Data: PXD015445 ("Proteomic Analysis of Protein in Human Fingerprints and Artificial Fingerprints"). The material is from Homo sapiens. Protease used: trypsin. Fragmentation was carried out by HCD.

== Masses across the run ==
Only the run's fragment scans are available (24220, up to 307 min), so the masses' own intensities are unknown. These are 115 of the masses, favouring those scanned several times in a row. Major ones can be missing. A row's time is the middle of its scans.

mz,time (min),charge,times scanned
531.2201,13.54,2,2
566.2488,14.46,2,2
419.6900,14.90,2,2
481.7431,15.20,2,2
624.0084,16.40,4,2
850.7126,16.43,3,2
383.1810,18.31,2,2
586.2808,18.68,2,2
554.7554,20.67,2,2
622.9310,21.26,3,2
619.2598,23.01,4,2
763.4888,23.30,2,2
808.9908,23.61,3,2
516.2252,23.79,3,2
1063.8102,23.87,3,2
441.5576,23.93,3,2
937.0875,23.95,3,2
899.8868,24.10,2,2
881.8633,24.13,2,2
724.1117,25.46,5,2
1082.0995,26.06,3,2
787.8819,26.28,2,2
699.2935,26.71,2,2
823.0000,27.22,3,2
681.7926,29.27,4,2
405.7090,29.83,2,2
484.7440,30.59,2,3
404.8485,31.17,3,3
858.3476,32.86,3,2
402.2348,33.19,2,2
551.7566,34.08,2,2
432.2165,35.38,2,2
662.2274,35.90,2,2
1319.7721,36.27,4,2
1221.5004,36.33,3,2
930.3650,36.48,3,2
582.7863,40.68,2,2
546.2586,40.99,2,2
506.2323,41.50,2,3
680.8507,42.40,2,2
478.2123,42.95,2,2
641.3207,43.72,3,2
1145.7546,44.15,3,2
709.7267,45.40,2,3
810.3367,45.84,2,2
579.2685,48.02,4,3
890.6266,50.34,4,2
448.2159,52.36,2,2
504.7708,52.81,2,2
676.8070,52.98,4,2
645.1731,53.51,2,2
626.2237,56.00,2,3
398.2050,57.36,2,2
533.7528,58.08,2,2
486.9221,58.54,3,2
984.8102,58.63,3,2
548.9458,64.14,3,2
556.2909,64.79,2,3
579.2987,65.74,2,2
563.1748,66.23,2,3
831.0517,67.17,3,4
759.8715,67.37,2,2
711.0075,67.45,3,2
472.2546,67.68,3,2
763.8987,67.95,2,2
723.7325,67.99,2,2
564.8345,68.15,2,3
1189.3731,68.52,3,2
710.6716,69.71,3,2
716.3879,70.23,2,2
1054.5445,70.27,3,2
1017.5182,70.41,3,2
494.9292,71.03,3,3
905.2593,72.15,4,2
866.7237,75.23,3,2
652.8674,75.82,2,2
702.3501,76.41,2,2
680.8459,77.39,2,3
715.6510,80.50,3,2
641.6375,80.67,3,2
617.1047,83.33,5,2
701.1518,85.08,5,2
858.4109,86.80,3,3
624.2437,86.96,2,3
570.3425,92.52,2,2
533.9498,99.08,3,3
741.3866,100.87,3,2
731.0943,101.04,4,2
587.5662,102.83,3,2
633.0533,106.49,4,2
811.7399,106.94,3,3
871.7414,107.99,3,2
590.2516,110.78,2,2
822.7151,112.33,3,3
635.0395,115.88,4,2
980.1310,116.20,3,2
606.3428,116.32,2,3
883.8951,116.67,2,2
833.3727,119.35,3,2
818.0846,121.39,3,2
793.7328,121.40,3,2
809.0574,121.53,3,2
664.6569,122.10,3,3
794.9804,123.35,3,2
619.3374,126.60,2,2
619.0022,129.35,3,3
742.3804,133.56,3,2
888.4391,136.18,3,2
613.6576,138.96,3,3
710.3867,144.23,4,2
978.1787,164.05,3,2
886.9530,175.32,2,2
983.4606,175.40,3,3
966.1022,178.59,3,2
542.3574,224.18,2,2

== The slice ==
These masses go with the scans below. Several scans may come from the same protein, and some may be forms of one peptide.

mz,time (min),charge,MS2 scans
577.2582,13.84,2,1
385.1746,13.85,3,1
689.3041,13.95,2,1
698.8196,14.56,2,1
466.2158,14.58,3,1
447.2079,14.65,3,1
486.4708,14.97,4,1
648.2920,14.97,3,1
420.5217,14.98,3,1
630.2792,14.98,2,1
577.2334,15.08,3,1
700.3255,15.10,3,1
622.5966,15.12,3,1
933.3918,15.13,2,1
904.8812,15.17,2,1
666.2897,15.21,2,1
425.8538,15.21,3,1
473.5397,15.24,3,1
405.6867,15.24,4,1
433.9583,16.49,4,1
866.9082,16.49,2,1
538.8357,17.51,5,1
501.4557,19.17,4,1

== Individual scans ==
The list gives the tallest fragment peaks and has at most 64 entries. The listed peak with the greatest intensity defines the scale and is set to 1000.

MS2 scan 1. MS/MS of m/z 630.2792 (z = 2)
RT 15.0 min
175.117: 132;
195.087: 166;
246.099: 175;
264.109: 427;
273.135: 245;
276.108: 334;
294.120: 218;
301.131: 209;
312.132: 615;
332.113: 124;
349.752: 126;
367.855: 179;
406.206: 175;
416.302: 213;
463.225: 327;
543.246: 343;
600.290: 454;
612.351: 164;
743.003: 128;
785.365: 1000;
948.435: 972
Fragment annotation:
- y1, 175.117
- y4, 406.206
- y5, 463.225
- y6, 600.290
- y8, 785.365
- y9, 948.435
- y10^2, 543.246
- b3, 312.132
- b3-H2O, 294.120
- internal HG, 195.087
- internal HY-CO, 273.135
- internal HY, 301.131
Candidate sequences:
* SSHYGQHGSGSR: 0.99

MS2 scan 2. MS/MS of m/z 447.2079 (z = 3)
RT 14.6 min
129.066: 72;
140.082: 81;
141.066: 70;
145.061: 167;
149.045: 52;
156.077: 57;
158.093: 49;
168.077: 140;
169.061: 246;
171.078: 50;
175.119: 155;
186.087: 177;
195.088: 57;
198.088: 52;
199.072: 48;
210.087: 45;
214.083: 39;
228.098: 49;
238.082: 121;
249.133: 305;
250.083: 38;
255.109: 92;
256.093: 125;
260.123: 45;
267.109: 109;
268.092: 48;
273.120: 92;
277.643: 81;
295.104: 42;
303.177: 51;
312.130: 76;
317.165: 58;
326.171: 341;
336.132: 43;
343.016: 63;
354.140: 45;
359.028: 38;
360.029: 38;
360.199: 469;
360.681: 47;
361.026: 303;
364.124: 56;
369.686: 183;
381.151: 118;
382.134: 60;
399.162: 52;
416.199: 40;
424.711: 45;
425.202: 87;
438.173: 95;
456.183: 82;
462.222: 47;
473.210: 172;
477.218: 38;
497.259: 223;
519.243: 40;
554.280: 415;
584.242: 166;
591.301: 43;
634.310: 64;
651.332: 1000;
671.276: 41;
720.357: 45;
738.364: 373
Fragment annotation:
- y1, 175.119
- y2, 303.177
- y3, 360.199
- y4, 497.259
- y4^2, 249.133
- y5, 554.280
- y5^2, 277.643
- y6, 651.332
- y6^2, 326.171
- y7, 738.364
- y7^2, 369.686
- y9^2, 462.222
- b2, 186.087
- b3, 273.120
- y6-NH3, 634.310
- y7-H2O, 720.357
- y7-H2O^2, 360.681
- y8-H2O^2, 424.711
- y8-NH3^2, 425.202
- b2-H2O, 168.077
- b2-NH3, 169.061
- b3-H2O, 255.109
- b3-NH3, 256.093
- b4-H2O, 312.130
- b5-H2O, 399.162
- b6-H2O, 456.183
- b7-H2O, 584.242
- b8-H2O, 671.276
- a2, 158.093
- internal GS, 145.061
- internal GH, 195.088
- internal PGHGQ, 477.218
Candidate sequences:
* QGSGSGQSPGHGQR: 0.99

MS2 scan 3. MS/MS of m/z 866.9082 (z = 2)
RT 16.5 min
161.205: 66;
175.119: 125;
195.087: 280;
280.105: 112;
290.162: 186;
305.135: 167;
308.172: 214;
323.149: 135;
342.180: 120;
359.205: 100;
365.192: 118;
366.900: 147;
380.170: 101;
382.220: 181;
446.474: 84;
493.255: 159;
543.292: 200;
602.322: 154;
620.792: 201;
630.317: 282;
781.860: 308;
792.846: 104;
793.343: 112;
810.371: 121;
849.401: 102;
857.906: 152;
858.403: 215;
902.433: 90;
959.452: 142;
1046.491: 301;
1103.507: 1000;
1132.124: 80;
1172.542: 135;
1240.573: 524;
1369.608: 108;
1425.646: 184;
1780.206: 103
Fragment annotation:
- y1, 175.119
- y3, 359.205
- y5, 543.292
- y9, 902.433
- y10, 959.452
- y11, 1046.491
- y13, 1240.573
- y13^2, 620.792
- y15, 1425.646
- y16^2, 781.860
- y17^2, 810.371
- b3, 308.172
- b4, 365.192
- b5, 493.255
- b6, 630.317
- b12, 1103.507
- y3-NH3, 342.180
- b3-H2O, 290.162
- b13-H2O, 1172.542
- a6, 602.322
- precursor-H2O^2, 857.906
- precursor-NH3^2, 858.403
- internal GH, 195.087
- internal HGQ, 323.149
- internal GHGQ, 380.170
Candidate sequences:
* LGHGQHGSGSGQSPSPSR: 0.99

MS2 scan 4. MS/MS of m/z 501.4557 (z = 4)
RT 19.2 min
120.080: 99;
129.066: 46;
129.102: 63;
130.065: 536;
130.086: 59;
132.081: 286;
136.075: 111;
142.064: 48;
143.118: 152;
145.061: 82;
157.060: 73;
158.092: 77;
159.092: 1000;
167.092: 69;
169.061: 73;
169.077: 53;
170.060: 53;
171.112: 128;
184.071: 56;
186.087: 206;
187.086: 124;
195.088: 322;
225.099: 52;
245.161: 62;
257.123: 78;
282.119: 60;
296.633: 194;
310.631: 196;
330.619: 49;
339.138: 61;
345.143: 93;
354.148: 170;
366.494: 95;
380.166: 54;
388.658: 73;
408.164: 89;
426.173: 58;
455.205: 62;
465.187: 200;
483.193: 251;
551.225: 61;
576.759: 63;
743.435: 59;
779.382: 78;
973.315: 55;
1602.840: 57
Fragment annotation:
- b2, 195.088
- b3, 282.119
- b4, 339.138
- b5, 426.173
- b6, 483.193
- b7^2, 310.631
- b8^2, 354.148
- b12^2, 551.225
- b5-H2O, 408.164
- b6-H2O, 465.187
- b8-H2O^2, 345.143
- b9-H2O^2, 388.658
- a2, 167.092
- internal GS, 145.061
- internal GQ-CO, 158.092
- internal GQ, 186.087
- internal HS, 225.099
- internal GQHG, 380.166
- imm. Y, 136.075
- imm. W, 159.092
Candidate sequences:
* HGSGSGHSSSYGQHGSGSGWS: 0.90

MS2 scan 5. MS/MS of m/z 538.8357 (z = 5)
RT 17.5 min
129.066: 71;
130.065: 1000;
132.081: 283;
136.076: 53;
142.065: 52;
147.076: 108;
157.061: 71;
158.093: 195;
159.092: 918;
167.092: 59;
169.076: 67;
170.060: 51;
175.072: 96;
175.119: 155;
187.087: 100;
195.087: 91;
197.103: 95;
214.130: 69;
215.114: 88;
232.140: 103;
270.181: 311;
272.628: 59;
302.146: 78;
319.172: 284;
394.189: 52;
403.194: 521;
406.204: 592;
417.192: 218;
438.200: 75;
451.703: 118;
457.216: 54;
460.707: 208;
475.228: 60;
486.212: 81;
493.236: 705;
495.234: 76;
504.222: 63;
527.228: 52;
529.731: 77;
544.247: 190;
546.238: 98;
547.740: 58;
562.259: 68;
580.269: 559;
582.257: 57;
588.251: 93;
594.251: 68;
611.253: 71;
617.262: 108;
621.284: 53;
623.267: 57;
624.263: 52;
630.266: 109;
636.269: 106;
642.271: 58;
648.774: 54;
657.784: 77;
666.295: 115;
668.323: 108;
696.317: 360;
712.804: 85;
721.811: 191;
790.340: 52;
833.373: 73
Fragment annotation:
- y1, 175.119
- y2, 232.140
- y3, 319.172
- y4, 406.204
- y5, 493.236
- y6, 580.269
- b2, 214.130
- b8, 696.317
- b9, 833.373
- b9^2, 417.192
- b10^2, 460.707
- b11^2, 504.222
- b12^2, 547.740
- b14^2, 657.784
- b15^2, 721.811
- b16^2, 790.340
- b16^3, 527.228
- b17^3, 546.238
- b19^3, 594.251
- b20^3, 623.267
- b21^3, 642.271
- y1-NH3, 158.093
- y2-NH3, 215.114
- y3-NH3, 302.146
- y5-H2O, 475.228
- y6-H2O, 562.259
- b2-NH3, 197.103
- b3-H2O^2, 167.092
- b7-H2O, 621.284
- b10-H2O^2, 451.703
- b14-H2O^2, 648.774
- b15-H2O^2, 712.804
- a8, 668.323
- internal SS-CO, 147.076
- internal SS-H2O, 157.061
- internal SS, 175.072
- internal HG, 195.087
- internal YGQH, 486.212
- imm. Y, 136.076
- imm. W, 159.092
Candidate sequences:
* GRHGSGSGHSSSYGQHGSGSGWSSSSGR: 0.99

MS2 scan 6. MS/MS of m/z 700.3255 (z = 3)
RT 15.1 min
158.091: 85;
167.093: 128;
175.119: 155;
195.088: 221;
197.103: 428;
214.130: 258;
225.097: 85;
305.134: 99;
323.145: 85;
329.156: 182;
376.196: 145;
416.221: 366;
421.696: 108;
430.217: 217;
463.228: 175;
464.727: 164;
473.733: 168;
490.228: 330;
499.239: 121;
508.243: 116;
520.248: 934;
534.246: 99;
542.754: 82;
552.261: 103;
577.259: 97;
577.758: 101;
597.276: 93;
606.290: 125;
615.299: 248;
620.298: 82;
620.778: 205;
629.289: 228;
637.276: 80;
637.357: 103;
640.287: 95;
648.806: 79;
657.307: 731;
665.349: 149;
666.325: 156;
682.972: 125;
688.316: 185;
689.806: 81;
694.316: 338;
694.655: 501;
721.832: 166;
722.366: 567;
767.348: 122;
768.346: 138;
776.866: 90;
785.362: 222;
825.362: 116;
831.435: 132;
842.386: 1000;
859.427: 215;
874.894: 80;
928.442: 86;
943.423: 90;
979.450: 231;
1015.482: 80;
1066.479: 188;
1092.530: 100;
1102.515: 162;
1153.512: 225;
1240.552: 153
Fragment annotation:
- y1, 175.119
- y4, 376.196
- y5, 463.228
- y6, 520.248
- y7, 657.307
- y7^2, 329.156
- y8, 785.362
- y9, 842.386
- y9^2, 421.696
- y10, 979.450
- y10^2, 490.228
- y11, 1066.479
- y12, 1153.512
- y12^2, 577.259
- y13, 1240.552
- y13^2, 620.778
- y19^2, 874.894
- y20^2, 943.423
- b2, 214.130
- b6, 552.261
- b7, 665.349
- b8, 722.366
- b9, 859.427
- b9^2, 430.217
- b10^2, 473.733
- b13^2, 629.289
- b15^2, 721.832
- y1-NH3, 158.091
- y7-NH3, 640.287
- y8-H2O, 767.348
- y8-NH3, 768.346
- y9-NH3, 825.362
- b2-NH3, 197.103
- b3-H2O^2, 167.093
- b6-H2O, 534.246
- b10-H2O, 928.442
- b10-H2O^2, 464.727
- b11-H2O, 1015.482
- b11-H2O^2, 508.243
- b12-H2O, 1102.515
- b13-H2O^2, 620.298
- b14-H2O^2, 648.806
- a7, 637.357
- a9, 831.435
- precursor-H2O^3, 694.316
- precursor-NH3^3, 694.655
- internal HG, 195.088
- internal HS, 225.097
- internal HGQ, 323.145
- y12^2 iso1, 577.758
Candidate sequences:
* GRHGSGLGHSSSHGQHGSGSGR: 0.99

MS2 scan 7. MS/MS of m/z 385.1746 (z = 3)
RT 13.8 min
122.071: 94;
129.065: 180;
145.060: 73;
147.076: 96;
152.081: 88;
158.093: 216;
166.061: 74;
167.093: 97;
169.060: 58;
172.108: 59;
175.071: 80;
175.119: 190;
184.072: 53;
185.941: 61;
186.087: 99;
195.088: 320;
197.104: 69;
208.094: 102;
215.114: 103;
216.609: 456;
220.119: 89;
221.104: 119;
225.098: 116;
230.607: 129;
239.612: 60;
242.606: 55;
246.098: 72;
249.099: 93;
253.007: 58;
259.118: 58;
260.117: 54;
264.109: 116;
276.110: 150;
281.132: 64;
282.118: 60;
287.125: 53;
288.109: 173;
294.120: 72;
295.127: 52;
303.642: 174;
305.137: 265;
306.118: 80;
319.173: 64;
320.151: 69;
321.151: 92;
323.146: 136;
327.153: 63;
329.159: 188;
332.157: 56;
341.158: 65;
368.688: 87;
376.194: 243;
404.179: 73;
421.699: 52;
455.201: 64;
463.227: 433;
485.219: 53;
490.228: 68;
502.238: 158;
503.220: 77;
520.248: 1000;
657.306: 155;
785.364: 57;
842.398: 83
Against scan 6, this peptide measures about 945.45 Da lighter. The peaks in common include scan 6's y5, y6, y7, y7^2, y8, y9, y9^2 and y10^2.
Fragment annotation:
- y1, 175.119
- y3, 319.173
- y4, 376.194
- y5, 463.227
- y6, 520.248
- y7, 657.306
- y7^2, 329.159
- y8, 785.364
- y9, 842.398
- y9^2, 421.699
- y10^2, 490.228
- y10^3, 327.153
- b2, 175.071
- y1-NH3, 158.093
- y2-NH3, 215.114
- y6-H2O, 502.238
- y6-NH3, 503.220
- y7-H2O^2, 320.151
- b3-H2O, 294.120
- a2, 147.076
- internal GS, 145.060
- internal HG-CO, 167.093
- internal GQ, 186.087
- internal HG, 195.088
- internal SH-CO, 197.104
- internal SH, 225.098
- internal SHG-H2O, 264.109
- internal SHG, 282.118
- internal HGQ, 323.146
Candidate sequences:
* SSHGQHGSGSGR: 0.99

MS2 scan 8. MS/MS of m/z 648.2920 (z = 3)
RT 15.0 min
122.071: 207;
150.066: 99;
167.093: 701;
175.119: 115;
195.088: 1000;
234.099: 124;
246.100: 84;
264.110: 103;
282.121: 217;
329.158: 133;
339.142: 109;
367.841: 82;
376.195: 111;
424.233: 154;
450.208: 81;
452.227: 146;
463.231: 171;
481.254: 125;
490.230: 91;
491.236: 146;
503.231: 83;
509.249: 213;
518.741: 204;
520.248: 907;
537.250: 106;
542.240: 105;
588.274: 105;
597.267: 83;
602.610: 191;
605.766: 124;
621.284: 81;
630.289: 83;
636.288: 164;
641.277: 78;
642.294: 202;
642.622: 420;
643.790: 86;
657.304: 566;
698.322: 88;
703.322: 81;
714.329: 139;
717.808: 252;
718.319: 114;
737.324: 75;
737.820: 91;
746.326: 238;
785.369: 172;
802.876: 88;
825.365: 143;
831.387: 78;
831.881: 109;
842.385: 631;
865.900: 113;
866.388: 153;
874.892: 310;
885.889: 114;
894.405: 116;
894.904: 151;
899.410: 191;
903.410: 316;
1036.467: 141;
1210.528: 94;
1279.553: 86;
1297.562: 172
Relative to scan 6, the neutral mass is about 156.10 Da lighter. The peaks in common include scan 6's y1, y4, y5, y6, y7, y7^2, y8 and y9. Moved by the same mass, divided by the ion's charge: scan 6's b7 to 509.249 (b6 here), b15^2 to 643.790 (b13^2 here).
Fragment annotation:
- y1, 175.119
- y4, 376.195
- y5, 463.231
- y6, 520.248
- y7, 657.304
- y7^2, 329.158
- y8, 785.369
- y9, 842.385
- y10, 1036.467
- y10^2, 518.741
- y12, 1210.528
- y12^2, 605.766
- y13, 1297.562
- y14^2, 717.808
- y15^2, 746.326
- y16^2, 802.876
- y17^2, 831.387
- y18^2, 874.892
- y19^2, 903.410
- y19^3, 602.610
- b2, 195.088
- b3, 282.121
- b4, 339.142
- b5, 452.227
- b6, 509.249
- b13^2, 643.790
- y9-NH3, 825.365
- y12-NH3^2, 597.267
- y13-H2O, 1279.553
- y15-H2O^2, 737.324
- y15-NH3^2, 737.820
- y18-H2O^2, 865.900
- y18-NH3^2, 866.388
- y19-H2O^2, 894.405
- y19-NH3^2, 894.904
- b3-H2O, 264.110
- b6-H2O, 491.236
- b11-H2O^2, 542.240
- b14-H2O^2, 703.322
- a2, 167.093
- a5, 424.233
- a6, 481.254
- precursor-H2O^3, 642.294
- precursor-NH3^3, 642.622
Candidate sequences:
* HGSGLGHSSSH[Carbamidomethyl]GQHGSGSGR: 0.65
* other: 0.35

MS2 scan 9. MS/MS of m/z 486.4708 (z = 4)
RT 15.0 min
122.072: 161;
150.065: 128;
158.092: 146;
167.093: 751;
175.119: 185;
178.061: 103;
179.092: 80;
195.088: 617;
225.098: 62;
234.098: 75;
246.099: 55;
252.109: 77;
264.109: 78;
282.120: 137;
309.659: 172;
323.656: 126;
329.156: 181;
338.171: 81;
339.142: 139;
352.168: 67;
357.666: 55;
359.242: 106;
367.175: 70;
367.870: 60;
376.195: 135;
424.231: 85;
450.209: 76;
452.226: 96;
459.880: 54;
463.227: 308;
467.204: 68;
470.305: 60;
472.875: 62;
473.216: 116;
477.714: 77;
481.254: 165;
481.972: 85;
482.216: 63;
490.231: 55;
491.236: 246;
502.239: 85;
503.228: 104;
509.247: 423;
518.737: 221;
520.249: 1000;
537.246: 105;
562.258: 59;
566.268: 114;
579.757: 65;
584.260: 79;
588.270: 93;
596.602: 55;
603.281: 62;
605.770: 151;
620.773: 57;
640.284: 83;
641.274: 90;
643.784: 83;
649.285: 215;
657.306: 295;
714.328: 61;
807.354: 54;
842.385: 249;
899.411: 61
Relative to scan 6, the neutral mass is about 156.10 Da lighter. Recurring here: scan 6's y1, y4, y5, y6, y7, y7^2 and y9. Moved by the same mass, divided by the ion's charge: that scan's b7 to 509.247 (b6 here), b15^2 to 643.784 (b13^2 here).
Fragment annotation:
- y1, 175.119
- y4, 376.195
- y5, 463.227
- y6, 520.249
- y7, 657.306
- y7^2, 329.156
- y9, 842.385
- y10^2, 518.737
- y11^2, 562.258
- y12^2, 605.770
- y13^2, 649.285
- b2, 195.088
- b3, 282.120
- b4, 339.142
- b5, 452.226
- b6, 509.247
- b7^2, 323.656
- b8^2, 367.175
- b12^2, 579.757
- b13^2, 643.784
- y1-NH3, 158.092
- y6-H2O, 502.239
- y7-NH3, 640.284
- b3-H2O, 264.109
- b6-H2O, 491.236
- a2, 167.093
- a5, 424.231
- a6, 481.254
- precursor-H2O^4, 481.972
- precursor-NH3^4, 482.216
- internal HS, 225.098
- internal H[Carbamidomethyl]G, 252.109
- internal SH[Carbamidomethyl]GQ, 467.204
Candidate sequences:
* HGSGLGHSSSH[Carbamidomethyl]GQHGSGSGR: 0.60
* HGSGLGHSSSHGQH[Carbamidomethyl]GSGSGR: 0.05
* other: 0.35

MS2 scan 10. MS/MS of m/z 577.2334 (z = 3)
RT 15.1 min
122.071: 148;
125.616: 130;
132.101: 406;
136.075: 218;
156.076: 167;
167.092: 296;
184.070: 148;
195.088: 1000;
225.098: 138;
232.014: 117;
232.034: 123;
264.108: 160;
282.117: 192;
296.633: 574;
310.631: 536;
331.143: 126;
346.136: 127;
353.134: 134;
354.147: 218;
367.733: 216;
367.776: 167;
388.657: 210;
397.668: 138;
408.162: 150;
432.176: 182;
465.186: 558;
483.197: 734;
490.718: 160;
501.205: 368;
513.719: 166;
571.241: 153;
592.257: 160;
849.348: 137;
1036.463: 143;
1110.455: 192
Relative to scan 4, this peptide measures about 273.12 Da lighter. Shared peaks include that scan's b2, b3, b6, b7^2 and b8^2.
Fragment annotation:
- y6, 501.205
- y9, 849.348
- y12, 1110.455
- b2, 195.088
- b3, 282.117
- b6, 483.197
- b7^2, 310.631
- b8^2, 354.147
- b9^2, 397.668
- y5-H2O, 346.136
- b3-H2O, 264.108
- b5-H2O, 408.162
- b6-H2O, 465.186
- b9-H2O^2, 388.657
- b10-H2O^2, 432.176
- a2, 167.092
- precursor-H2O^3, 571.241
- internal HS, 225.098
- imm. Y, 136.075
Candidate sequences:
* HGSGSGHSSSYGQHGSGSG: 0.90

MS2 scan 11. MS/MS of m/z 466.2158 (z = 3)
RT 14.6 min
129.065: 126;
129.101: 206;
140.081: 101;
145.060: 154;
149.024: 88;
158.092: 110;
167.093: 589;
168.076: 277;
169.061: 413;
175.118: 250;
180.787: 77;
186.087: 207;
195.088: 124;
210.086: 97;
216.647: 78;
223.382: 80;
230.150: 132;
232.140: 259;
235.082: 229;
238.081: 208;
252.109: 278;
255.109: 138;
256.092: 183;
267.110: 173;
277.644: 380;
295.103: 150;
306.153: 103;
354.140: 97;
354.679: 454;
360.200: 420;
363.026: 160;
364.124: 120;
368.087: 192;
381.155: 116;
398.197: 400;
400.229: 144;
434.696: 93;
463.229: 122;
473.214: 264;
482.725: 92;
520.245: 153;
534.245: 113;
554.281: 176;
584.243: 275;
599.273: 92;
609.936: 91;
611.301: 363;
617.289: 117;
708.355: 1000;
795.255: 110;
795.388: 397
Against scan 2, the neutral mass is about 57.02 Da heavier. Shared peaks include scan 2's b2, y1 and y3. Shifted by that mass, divided by the ion's charge: scan 2's y4 to 554.281, y4^2 to 277.644, y5 to 611.301, y5^2 to 306.153, y6 to 708.355.
Fragment annotation:
- y1, 175.118
- y3, 360.200
- y4, 554.281
- y4^2, 277.644
- y5, 611.301
- y5^2, 306.153
- y6, 708.355
- y6^2, 354.679
- y7, 795.388
- y7^2, 398.197
- y10^2, 534.245
- b2, 186.087
- b2-H2O, 168.076
- b2-NH3, 169.061
- b3-H2O, 255.109
- b3-NH3, 256.092
- b7-H2O, 584.243
- a2, 158.092
- internal GS, 145.060
- internal GH[Carbamidomethyl], 252.109
Candidate sequences:
* QGSGSGQSPGH[Carbamidomethyl]GQR: 0.75
* other: 0.25

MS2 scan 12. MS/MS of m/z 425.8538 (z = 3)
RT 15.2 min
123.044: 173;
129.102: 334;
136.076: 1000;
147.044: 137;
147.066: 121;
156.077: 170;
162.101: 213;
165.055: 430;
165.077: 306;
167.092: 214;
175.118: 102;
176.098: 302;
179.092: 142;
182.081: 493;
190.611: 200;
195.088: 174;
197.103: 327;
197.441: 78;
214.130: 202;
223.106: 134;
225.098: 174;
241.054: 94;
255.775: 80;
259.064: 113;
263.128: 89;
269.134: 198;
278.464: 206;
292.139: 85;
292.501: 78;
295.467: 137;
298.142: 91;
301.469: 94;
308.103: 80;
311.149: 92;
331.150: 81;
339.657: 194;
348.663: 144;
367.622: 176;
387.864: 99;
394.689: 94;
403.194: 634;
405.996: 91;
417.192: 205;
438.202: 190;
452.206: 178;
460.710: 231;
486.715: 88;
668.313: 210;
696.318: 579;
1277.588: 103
Compared with scan 5, the neutral mass is about 1414.60 Da lighter. Recurring here: scan 5's b2, b8, b9^2 and b10^2.
Fragment annotation:
- y1, 182.081
- b2, 214.130
- b3^2, 176.098
- b8, 696.318
- b8^2, 348.663
- b9^2, 417.192
- b10^2, 460.710
- b2-NH3, 197.103
- b3-H2O^2, 167.092
- b7-H2O^2, 311.149
- b8-H2O^2, 339.657
- imm. Y, 136.076
Candidate sequences:
* GRHGSGSGHSSSY: 0.99

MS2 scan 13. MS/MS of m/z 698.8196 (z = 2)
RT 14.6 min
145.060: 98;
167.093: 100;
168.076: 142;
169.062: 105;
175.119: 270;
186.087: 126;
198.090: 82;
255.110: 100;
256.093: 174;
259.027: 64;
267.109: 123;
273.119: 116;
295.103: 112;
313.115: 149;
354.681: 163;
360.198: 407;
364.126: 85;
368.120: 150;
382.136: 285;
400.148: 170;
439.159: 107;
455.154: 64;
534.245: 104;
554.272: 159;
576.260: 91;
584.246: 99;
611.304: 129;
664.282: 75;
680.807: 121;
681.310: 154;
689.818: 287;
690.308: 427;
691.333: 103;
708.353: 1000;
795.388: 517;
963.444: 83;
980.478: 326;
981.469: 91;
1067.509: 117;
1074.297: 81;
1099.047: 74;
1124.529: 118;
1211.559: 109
Relative to scan 2, this peptide measures about 57.02 Da heavier. The peaks in common include scan 2's b2, b3, y1 and y3. Shifted by that mass: that scan's y4 to 554.272, y5 to 611.304, y6 to 708.353, y7 to 795.388.
Fragment annotation:
- y1, 175.119
- y3, 360.198
- y4, 554.272
- y5, 611.304
- y6, 708.353
- y7, 795.388
- y9, 980.478
- y10, 1067.509
- y10^2, 534.245
- y11, 1124.529
- y12, 1211.559
- b2, 186.087
- b3, 273.119
- y6-NH3, 691.333
- y9-NH3, 963.444
- b2-H2O, 168.076
- b2-NH3, 169.062
- b3-H2O, 255.110
- b3-NH3, 256.093
- b4-NH3, 313.115
- b5-NH3, 400.148
- b7-H2O, 584.246
- precursor-H2O^2, 689.818
- precursor-NH3^2, 690.308
- internal GS, 145.060
Candidate sequences:
* QGSGSGQSPGH[Carbamidomethyl]GQR: 0.75
* other: 0.25

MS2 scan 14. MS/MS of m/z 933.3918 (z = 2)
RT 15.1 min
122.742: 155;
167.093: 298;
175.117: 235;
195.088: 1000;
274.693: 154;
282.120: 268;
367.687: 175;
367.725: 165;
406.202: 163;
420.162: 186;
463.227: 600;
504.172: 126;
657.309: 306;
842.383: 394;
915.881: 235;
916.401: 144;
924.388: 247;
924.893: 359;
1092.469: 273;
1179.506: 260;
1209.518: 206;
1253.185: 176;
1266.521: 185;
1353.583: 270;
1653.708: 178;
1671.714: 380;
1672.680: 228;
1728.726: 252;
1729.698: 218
Fragment annotation:
- y1, 175.117
- y4, 406.202
- y5, 463.227
- y6, 657.309
- y8, 842.383
- y10, 1092.469
- y11, 1179.506
- y12, 1266.521
- y13, 1353.583
- y17, 1671.714
- y18, 1728.726
- b2, 195.088
- b3, 282.120
- y17-H2O, 1653.708
- a2, 167.093
- precursor-H2O^2, 924.388
- precursor-NH3^2, 924.893
Candidate sequences:
* HGSSSGSSSSYGQH[Carbamidomethyl]GSGSR: 0.90

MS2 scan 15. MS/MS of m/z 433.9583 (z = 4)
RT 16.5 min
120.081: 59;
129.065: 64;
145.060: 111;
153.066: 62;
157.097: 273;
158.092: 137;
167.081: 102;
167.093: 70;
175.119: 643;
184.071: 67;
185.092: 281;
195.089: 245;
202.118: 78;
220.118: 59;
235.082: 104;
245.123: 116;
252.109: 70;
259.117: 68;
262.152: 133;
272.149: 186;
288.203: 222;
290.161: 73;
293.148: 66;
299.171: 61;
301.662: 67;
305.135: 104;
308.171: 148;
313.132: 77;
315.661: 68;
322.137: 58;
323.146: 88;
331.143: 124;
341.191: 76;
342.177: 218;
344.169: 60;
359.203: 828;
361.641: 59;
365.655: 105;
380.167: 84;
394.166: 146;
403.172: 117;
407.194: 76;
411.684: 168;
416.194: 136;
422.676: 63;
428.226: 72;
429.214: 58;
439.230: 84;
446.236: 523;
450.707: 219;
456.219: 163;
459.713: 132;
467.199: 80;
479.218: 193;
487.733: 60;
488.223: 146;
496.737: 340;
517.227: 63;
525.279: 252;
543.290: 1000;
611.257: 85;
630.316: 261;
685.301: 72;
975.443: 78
Same neutral mass as scan 3, in a different charge state and at about the same time. Shared peaks include that scan's b3, b6, y1, y3 and y5.
Fragment annotation:
- y1, 175.119
- y2, 262.152
- y3, 359.203
- y4, 446.236
- y5, 543.290
- y5^2, 272.149
- b3, 308.171
- b6, 630.316
- b6^2, 315.661
- b7^2, 344.169
- b9^2, 416.194
- b10^2, 459.713
- b11, 975.443
- b11^2, 488.223
- y1-NH3, 158.092
- y2-NH3, 245.123
- y3-H2O, 341.191
- y3-NH3, 342.177
- y4-H2O, 428.226
- y4-NH3, 429.214
- y5-H2O, 525.279
- b3-H2O, 290.161
- b9-H2O^2, 407.194
- b10-H2O^2, 450.707
- b11-H2O^2, 479.218
- internal GS, 145.060
- internal SP-CO, 157.097
- internal SP-H2O, 167.081
- internal GH-CO, 167.093
- internal SP, 185.092
- internal GH, 195.089
- internal GHG, 252.109
- internal HGQ, 323.146
- internal GHGQ, 380.167
Candidate sequences:
* LGHGQHGSGSGQSPSPSR: 0.99

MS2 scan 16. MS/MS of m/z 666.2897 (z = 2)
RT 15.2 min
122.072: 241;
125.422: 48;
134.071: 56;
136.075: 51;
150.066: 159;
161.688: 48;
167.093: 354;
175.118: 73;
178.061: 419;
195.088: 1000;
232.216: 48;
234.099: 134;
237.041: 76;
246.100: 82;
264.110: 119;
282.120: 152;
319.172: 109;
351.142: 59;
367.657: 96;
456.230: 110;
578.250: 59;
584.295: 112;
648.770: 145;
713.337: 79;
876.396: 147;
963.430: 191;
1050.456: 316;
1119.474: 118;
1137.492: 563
Fragment annotation:
- y1, 175.118
- y3, 319.172
- y4, 456.230
- y5, 584.295
- y6, 713.337
- y7, 876.396
- y8, 963.430
- y9, 1050.456
- y10, 1137.492
- b2, 195.088
- b3, 282.120
- y10-H2O, 1119.474
- b3-H2O, 264.110
- b4-H2O, 351.142
- a2, 167.093
- imm. Y, 136.075
Candidate sequences:
* GHSSSYEQHGSR: 0.99

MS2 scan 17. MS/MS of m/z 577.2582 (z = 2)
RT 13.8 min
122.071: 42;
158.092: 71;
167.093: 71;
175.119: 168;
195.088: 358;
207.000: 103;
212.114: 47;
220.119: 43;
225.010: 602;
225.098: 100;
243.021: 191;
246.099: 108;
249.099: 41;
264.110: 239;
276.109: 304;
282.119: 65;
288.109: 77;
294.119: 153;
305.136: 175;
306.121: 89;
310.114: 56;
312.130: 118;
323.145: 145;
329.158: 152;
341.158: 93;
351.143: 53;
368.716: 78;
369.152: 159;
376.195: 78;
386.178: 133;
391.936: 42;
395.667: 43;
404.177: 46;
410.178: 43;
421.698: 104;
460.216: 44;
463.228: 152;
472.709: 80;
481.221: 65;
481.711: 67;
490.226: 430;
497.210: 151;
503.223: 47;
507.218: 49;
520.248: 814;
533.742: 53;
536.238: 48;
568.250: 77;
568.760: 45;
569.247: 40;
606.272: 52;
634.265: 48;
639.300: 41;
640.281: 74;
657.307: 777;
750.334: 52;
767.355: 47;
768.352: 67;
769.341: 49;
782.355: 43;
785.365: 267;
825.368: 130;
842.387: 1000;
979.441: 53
The same neutral mass as scan 7, at another charge and at about the same time. Shared peaks include that scan's y5, y6, y7, y7^2, y8, y9, y9^2 and y10^2.
Fragment annotation:
- y1, 175.119
- y4, 376.195
- y5, 463.228
- y6, 520.248
- y7, 657.307
- y7^2, 329.158
- y8, 785.365
- y9, 842.387
- y9^2, 421.698
- y10, 979.441
- y10^2, 490.226
- y11^2, 533.742
- b3, 312.130
- b4, 369.152
- b5, 497.210
- b6, 634.265
- y1-NH3, 158.092
- y6-NH3, 503.223
- y7-H2O, 639.300
- y7-NH3, 640.281
- y8-H2O, 767.355
- y9-NH3, 825.368
- y10-H2O^2, 481.221
- y10-NH3^2, 481.711
- b3-H2O, 294.119
- b4-H2O, 351.143
- a4, 341.158
- a6, 606.272
- precursor-H2O^2, 568.250
- internal HG-CO, 167.093
- internal HG, 195.088
- internal SH, 225.098
- internal SHG-H2O, 264.110
- internal SHG, 282.119
- internal HGQ, 323.145
- internal SHGQ, 410.178
Candidate sequences:
* SSHGQHGSGSGR: 0.99

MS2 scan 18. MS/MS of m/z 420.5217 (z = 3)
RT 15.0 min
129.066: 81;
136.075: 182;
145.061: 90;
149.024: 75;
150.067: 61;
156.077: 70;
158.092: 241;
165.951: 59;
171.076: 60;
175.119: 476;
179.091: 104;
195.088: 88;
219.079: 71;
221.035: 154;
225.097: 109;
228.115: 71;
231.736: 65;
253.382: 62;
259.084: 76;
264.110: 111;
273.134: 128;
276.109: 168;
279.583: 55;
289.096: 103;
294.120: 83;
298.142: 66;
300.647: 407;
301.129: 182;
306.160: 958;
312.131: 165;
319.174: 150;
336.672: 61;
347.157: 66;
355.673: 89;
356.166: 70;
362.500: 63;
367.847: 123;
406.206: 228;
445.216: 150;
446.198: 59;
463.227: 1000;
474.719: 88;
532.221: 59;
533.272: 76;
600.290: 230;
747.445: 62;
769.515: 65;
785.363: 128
The same neutral mass as scan 1, at another charge and at about the same time. Shared peaks include that scan's b3, y1, y4, y5, y6 and y8.
Fragment annotation:
- y1, 175.119
- y3, 319.174
- y4, 406.206
- y5, 463.227
- y6, 600.290
- y6^2, 300.647
- y8, 785.363
- y9^2, 474.719
- y10^3, 362.500
- b3, 312.131
- b5, 532.221
- y1-NH3, 158.092
- y5-H2O, 445.216
- y5-NH3, 446.198
- y7-H2O^2, 355.673
- y7-NH3^2, 356.166
- b3-H2O, 294.120
- internal GS, 145.061
- internal HG, 195.088
- internal SH, 225.097
- internal HY-CO, 273.134
- internal HY, 301.129
- imm. Y, 136.075
Candidate sequences:
* SSHYGQHGSGSR: 0.99

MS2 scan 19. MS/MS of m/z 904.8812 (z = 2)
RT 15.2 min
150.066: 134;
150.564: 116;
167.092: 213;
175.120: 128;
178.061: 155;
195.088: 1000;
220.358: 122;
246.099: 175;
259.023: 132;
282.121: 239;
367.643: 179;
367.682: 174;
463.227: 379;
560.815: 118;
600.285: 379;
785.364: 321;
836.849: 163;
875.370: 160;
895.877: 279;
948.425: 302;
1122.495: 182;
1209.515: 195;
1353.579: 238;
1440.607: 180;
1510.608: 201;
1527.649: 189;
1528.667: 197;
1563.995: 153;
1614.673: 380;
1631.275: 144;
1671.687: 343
Relative to scan 14, the neutral mass is about 57.02 Da lighter. The peaks in common include scan 14's b2, b3, y1 and y5. Shifted by that mass: scan 14's y6 to 600.285, y8 to 785.364, y11 to 1122.495, y12 to 1209.515, y17 to 1614.673.
Fragment annotation:
- y1, 175.120
- y5, 463.227
- y6, 600.285
- y8, 785.364
- y9, 948.425
- y11, 1122.495
- y12, 1209.515
- y14, 1353.579
- y15, 1440.607
- y16, 1527.649
- y17, 1614.673
- y18, 1671.687
- b2, 195.088
- b3, 282.121
- y16-NH3, 1510.608
- a2, 167.092
- precursor-H2O^2, 895.877
Candidate sequences:
* HGSSSGSSSSYGQHGSGSR: 0.99

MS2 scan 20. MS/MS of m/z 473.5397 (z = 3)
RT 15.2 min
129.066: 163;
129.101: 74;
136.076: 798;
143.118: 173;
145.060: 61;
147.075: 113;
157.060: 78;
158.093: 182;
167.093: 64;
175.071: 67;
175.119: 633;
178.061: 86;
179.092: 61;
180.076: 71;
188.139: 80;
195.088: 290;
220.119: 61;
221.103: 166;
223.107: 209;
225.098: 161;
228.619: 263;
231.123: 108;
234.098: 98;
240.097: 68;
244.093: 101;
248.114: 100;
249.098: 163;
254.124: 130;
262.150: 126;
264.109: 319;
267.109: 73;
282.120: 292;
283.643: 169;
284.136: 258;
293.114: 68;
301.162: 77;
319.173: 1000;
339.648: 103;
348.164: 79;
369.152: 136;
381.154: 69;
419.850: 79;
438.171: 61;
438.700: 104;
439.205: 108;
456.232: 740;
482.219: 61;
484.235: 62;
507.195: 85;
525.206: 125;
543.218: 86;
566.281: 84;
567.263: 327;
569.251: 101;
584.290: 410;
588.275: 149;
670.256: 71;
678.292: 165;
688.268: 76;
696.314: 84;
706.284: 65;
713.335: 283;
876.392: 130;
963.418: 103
Relative to scan 16, the neutral mass is about 87.03 Da heavier. The peaks in common include scan 16's y1, y3, y4, y5, y6, y7 and y8. Moved by the same mass: that scan's b2 to 282.120 (b3 here), b3 to 369.152 (b4 here).
Fragment annotation:
- y1, 175.119
- y2, 262.150
- y3, 319.173
- y4, 456.232
- y4^2, 228.619
- y5, 584.290
- y6, 713.335
- y7, 876.392
- y7^2, 438.700
- y8, 963.418
- y8^2, 482.219
- y10^2, 569.251
- b2, 145.060
- b3, 282.120
- b4, 369.152
- b6, 543.218
- b7, 706.284
- y1-NH3, 158.093
- y3-H2O, 301.162
- y4-NH3, 439.205
- y5-H2O, 566.281
- y5-NH3, 567.263
- y5-H2O^2, 283.643
- y5-NH3^2, 284.136
- y6-NH3, 696.314
- y6-H2O^2, 348.164
- b3-H2O, 264.109
- b5-H2O, 438.171
- b6-H2O, 525.206
- b7-H2O, 688.268
- a3, 254.124
- internal SS-CO, 147.075
- internal SS-H2O, 157.060
- internal GH-CO, 167.093
- internal SS, 175.071
- internal GH, 195.088
- internal HS, 225.098
- internal YE, 293.114
- imm. Y, 136.076
Candidate sequences:
* SGHSSSYEQHGSR: 0.99

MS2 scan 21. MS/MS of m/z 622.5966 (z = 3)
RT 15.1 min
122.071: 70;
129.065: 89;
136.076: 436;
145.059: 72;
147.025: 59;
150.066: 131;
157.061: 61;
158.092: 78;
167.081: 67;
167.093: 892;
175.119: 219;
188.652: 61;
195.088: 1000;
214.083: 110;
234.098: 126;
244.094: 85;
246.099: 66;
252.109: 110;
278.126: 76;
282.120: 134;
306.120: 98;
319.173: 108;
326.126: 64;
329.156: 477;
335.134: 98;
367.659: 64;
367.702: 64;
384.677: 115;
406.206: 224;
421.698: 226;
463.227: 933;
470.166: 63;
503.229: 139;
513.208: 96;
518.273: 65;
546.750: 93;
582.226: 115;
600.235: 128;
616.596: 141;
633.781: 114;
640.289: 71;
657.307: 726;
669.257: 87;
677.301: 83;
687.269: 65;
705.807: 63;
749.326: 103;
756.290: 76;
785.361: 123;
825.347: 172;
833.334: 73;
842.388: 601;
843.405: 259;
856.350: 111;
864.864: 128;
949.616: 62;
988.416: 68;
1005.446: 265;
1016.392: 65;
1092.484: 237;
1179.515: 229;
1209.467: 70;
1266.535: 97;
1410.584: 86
The same neutral mass as scan 14, in a different charge state and at about the same time. Shared peaks include scan 14's y1, y4, y5, y6, y8, y10, y11 and y12.
Fragment annotation:
- y1, 175.119
- y3, 319.173
- y4, 406.206
- y5, 463.227
- y6, 657.307
- y6^2, 329.156
- y7, 785.361
- y8, 842.388
- y8^2, 421.698
- y9, 1005.446
- y9^2, 503.229
- y10, 1092.484
- y10^2, 546.750
- y11, 1179.515
- y12, 1266.535
- y12^2, 633.781
- y13^2, 677.301
- y14, 1410.584
- y14^2, 705.807
- y15^2, 749.326
- y18^2, 864.864
- b2, 195.088
- b3, 282.120
- b6, 513.208
- b7, 600.235
- b8, 687.269
- b13, 1209.467
- y1-NH3, 158.092
- y6-NH3, 640.289
- y7-NH3^2, 384.677
- y9-NH3, 988.416
- y18-NH3^2, 856.350
- b7-H2O, 582.226
- b8-H2O, 669.257
- b8-H2O^2, 335.134
- b9-H2O, 756.290
- a2, 167.093
- precursor-H2O^3, 616.596
- internal GS, 145.059
- internal H[Carbamidomethyl]G, 252.109
- imm. Y, 136.076
Candidate sequences:
* HGSSSGSSSSYGQH[Carbamidomethyl]GSGSR: 0.90

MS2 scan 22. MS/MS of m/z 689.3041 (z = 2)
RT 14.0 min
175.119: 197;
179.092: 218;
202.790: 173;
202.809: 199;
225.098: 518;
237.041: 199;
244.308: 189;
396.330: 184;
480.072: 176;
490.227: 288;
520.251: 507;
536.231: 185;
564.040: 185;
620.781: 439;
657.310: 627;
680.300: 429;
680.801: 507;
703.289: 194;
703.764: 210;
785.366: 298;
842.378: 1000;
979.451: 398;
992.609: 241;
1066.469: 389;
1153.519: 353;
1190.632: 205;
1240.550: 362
Compared with scan 7, this peptide measures about 224.09 Da heavier. The peaks in common include scan 7's y1, y6, y7, y8, y9 and y10^2.
Fragment annotation:
- y1, 175.119
- y6, 520.251
- y7, 657.310
- y8, 785.366
- y9, 842.378
- y10, 979.451
- y10^2, 490.227
- y11, 1066.469
- y12, 1153.519
- y13, 1240.550
- y13^2, 620.781
- b2, 225.098
- b5, 536.231
- b7-H2O, 703.289
- precursor-H2O^2, 680.300
- precursor-NH3^2, 680.801
Candidate sequences:
* HSSSHGQHGSGSGR: 0.99

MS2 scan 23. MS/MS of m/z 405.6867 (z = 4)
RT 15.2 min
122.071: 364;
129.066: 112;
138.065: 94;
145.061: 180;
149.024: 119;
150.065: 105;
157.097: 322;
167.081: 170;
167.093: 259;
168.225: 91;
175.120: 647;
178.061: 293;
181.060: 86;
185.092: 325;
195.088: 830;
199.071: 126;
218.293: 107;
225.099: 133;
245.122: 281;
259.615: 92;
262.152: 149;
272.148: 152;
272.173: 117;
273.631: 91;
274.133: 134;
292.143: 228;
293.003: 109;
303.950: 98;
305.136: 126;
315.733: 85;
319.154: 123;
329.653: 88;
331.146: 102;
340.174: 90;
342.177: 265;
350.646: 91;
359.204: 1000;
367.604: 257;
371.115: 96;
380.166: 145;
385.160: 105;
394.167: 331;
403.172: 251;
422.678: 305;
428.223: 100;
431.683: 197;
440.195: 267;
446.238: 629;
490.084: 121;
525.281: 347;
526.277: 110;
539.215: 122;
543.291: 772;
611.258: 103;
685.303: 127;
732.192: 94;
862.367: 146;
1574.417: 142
Relative to scan 3, the neutral mass is about 113.08 Da lighter. Shared peaks include scan 3's y1, y3 and y5. Moved by the same mass: scan 3's b3 to 195.088 (b2 here), b5 to 380.166 (b4 here).
Fragment annotation:
- y1, 175.120
- y2, 262.152
- y3, 359.204
- y4, 446.238
- y5, 543.291
- y5^2, 272.148
- b2, 195.088
- b4, 380.166
- b7^2, 331.146
- b9^2, 403.172
- b10, 862.367
- b10^2, 431.683
- y2-NH3, 245.122
- y3-NH3, 342.177
- y4-H2O, 428.223
- y5-H2O, 525.281
- b8-H2O^2, 350.646
- b9-H2O^2, 394.167
- b10-H2O^2, 422.678
- a2, 167.093
- internal GS, 145.061
- internal SP-CO, 157.097
- internal SP-H2O, 167.081
- internal SP, 185.092
Candidate sequences:
* GHGQHGSGSGQSPSPSR: 0.99

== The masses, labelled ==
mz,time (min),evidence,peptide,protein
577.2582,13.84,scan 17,SSHGQHGSGSGR,HRNR
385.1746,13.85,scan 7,SSHGQHGSGSGR,HRNR
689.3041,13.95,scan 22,HSSSHGQHGSGSGR,HRNR
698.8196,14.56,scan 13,QGSGSGQSPGH[Carbamidomethyl]GQR (uncertain),"HRNR, if the peptide is right"
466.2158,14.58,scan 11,QGSGSGQSPGH[Carbamidomethyl]GQR (uncertain),"HRNR, if the peptide is right"
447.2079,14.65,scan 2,QGSGSGQSPGHGQR,HRNR
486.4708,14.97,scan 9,HGSGLGHSSSH[Carbamidomethyl]GQHGSGSGR (uncertain),"HRNR, if the peptide is right"
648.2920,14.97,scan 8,HGSGLGHSSSH[Carbamidomethyl]GQHGSGSGR (uncertain),"HRNR, if the peptide is right"
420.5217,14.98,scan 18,SSHYGQHGSGSR,HRNR
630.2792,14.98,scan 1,SSHYGQHGSGSR,HRNR
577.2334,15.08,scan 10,HGSGSGHSSSYGQHGSGSG,HRNR
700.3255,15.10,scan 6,GRHGSGLGHSSSHGQHGSGSGR,HRNR
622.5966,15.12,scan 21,HGSSSGSSSSYGQH[Carbamidomethyl]GSGSR,HRNR
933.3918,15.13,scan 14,HGSSSGSSSSYGQH[Carbamidomethyl]GSGSR,HRNR
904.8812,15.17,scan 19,HGSSSGSSSSYGQHGSGSR,HRNR
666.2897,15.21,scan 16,GHSSSYEQHGSR,HRNR
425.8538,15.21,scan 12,GRHGSGSGHSSSY,HRNR
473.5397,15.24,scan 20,SGHSSSYEQHGSR,HRNR
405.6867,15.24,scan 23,GHGQHGSGSGQSPSPSR,HRNR
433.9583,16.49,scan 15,LGHGQHGSGSGQSPSPSR,HRNR
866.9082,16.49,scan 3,LGHGQHGSGSGQSPSPSR,HRNR
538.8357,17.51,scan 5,GRHGSGSGHSSSYGQHGSGSGWSSSSGR,HRNR
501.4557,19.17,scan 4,HGSGSGHSSSYGQHGSGSGWS,HRNR

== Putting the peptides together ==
- Scans 1, 2, 3, 4, 5, 6, 7, 10, 12, 14, 15, 16, 17, 18, 19, 20, 21, 22 and 23: 14 peptides of Hornerin (HRNR, Q86YZ3). These scans cover residues 951-963, 973-991, 994-1011, 1118-1131, 1216-1227, 1246-1267 and 1363-1390 of its 2850 residues. Scans 8, 9, 11 and 13 may belong here too.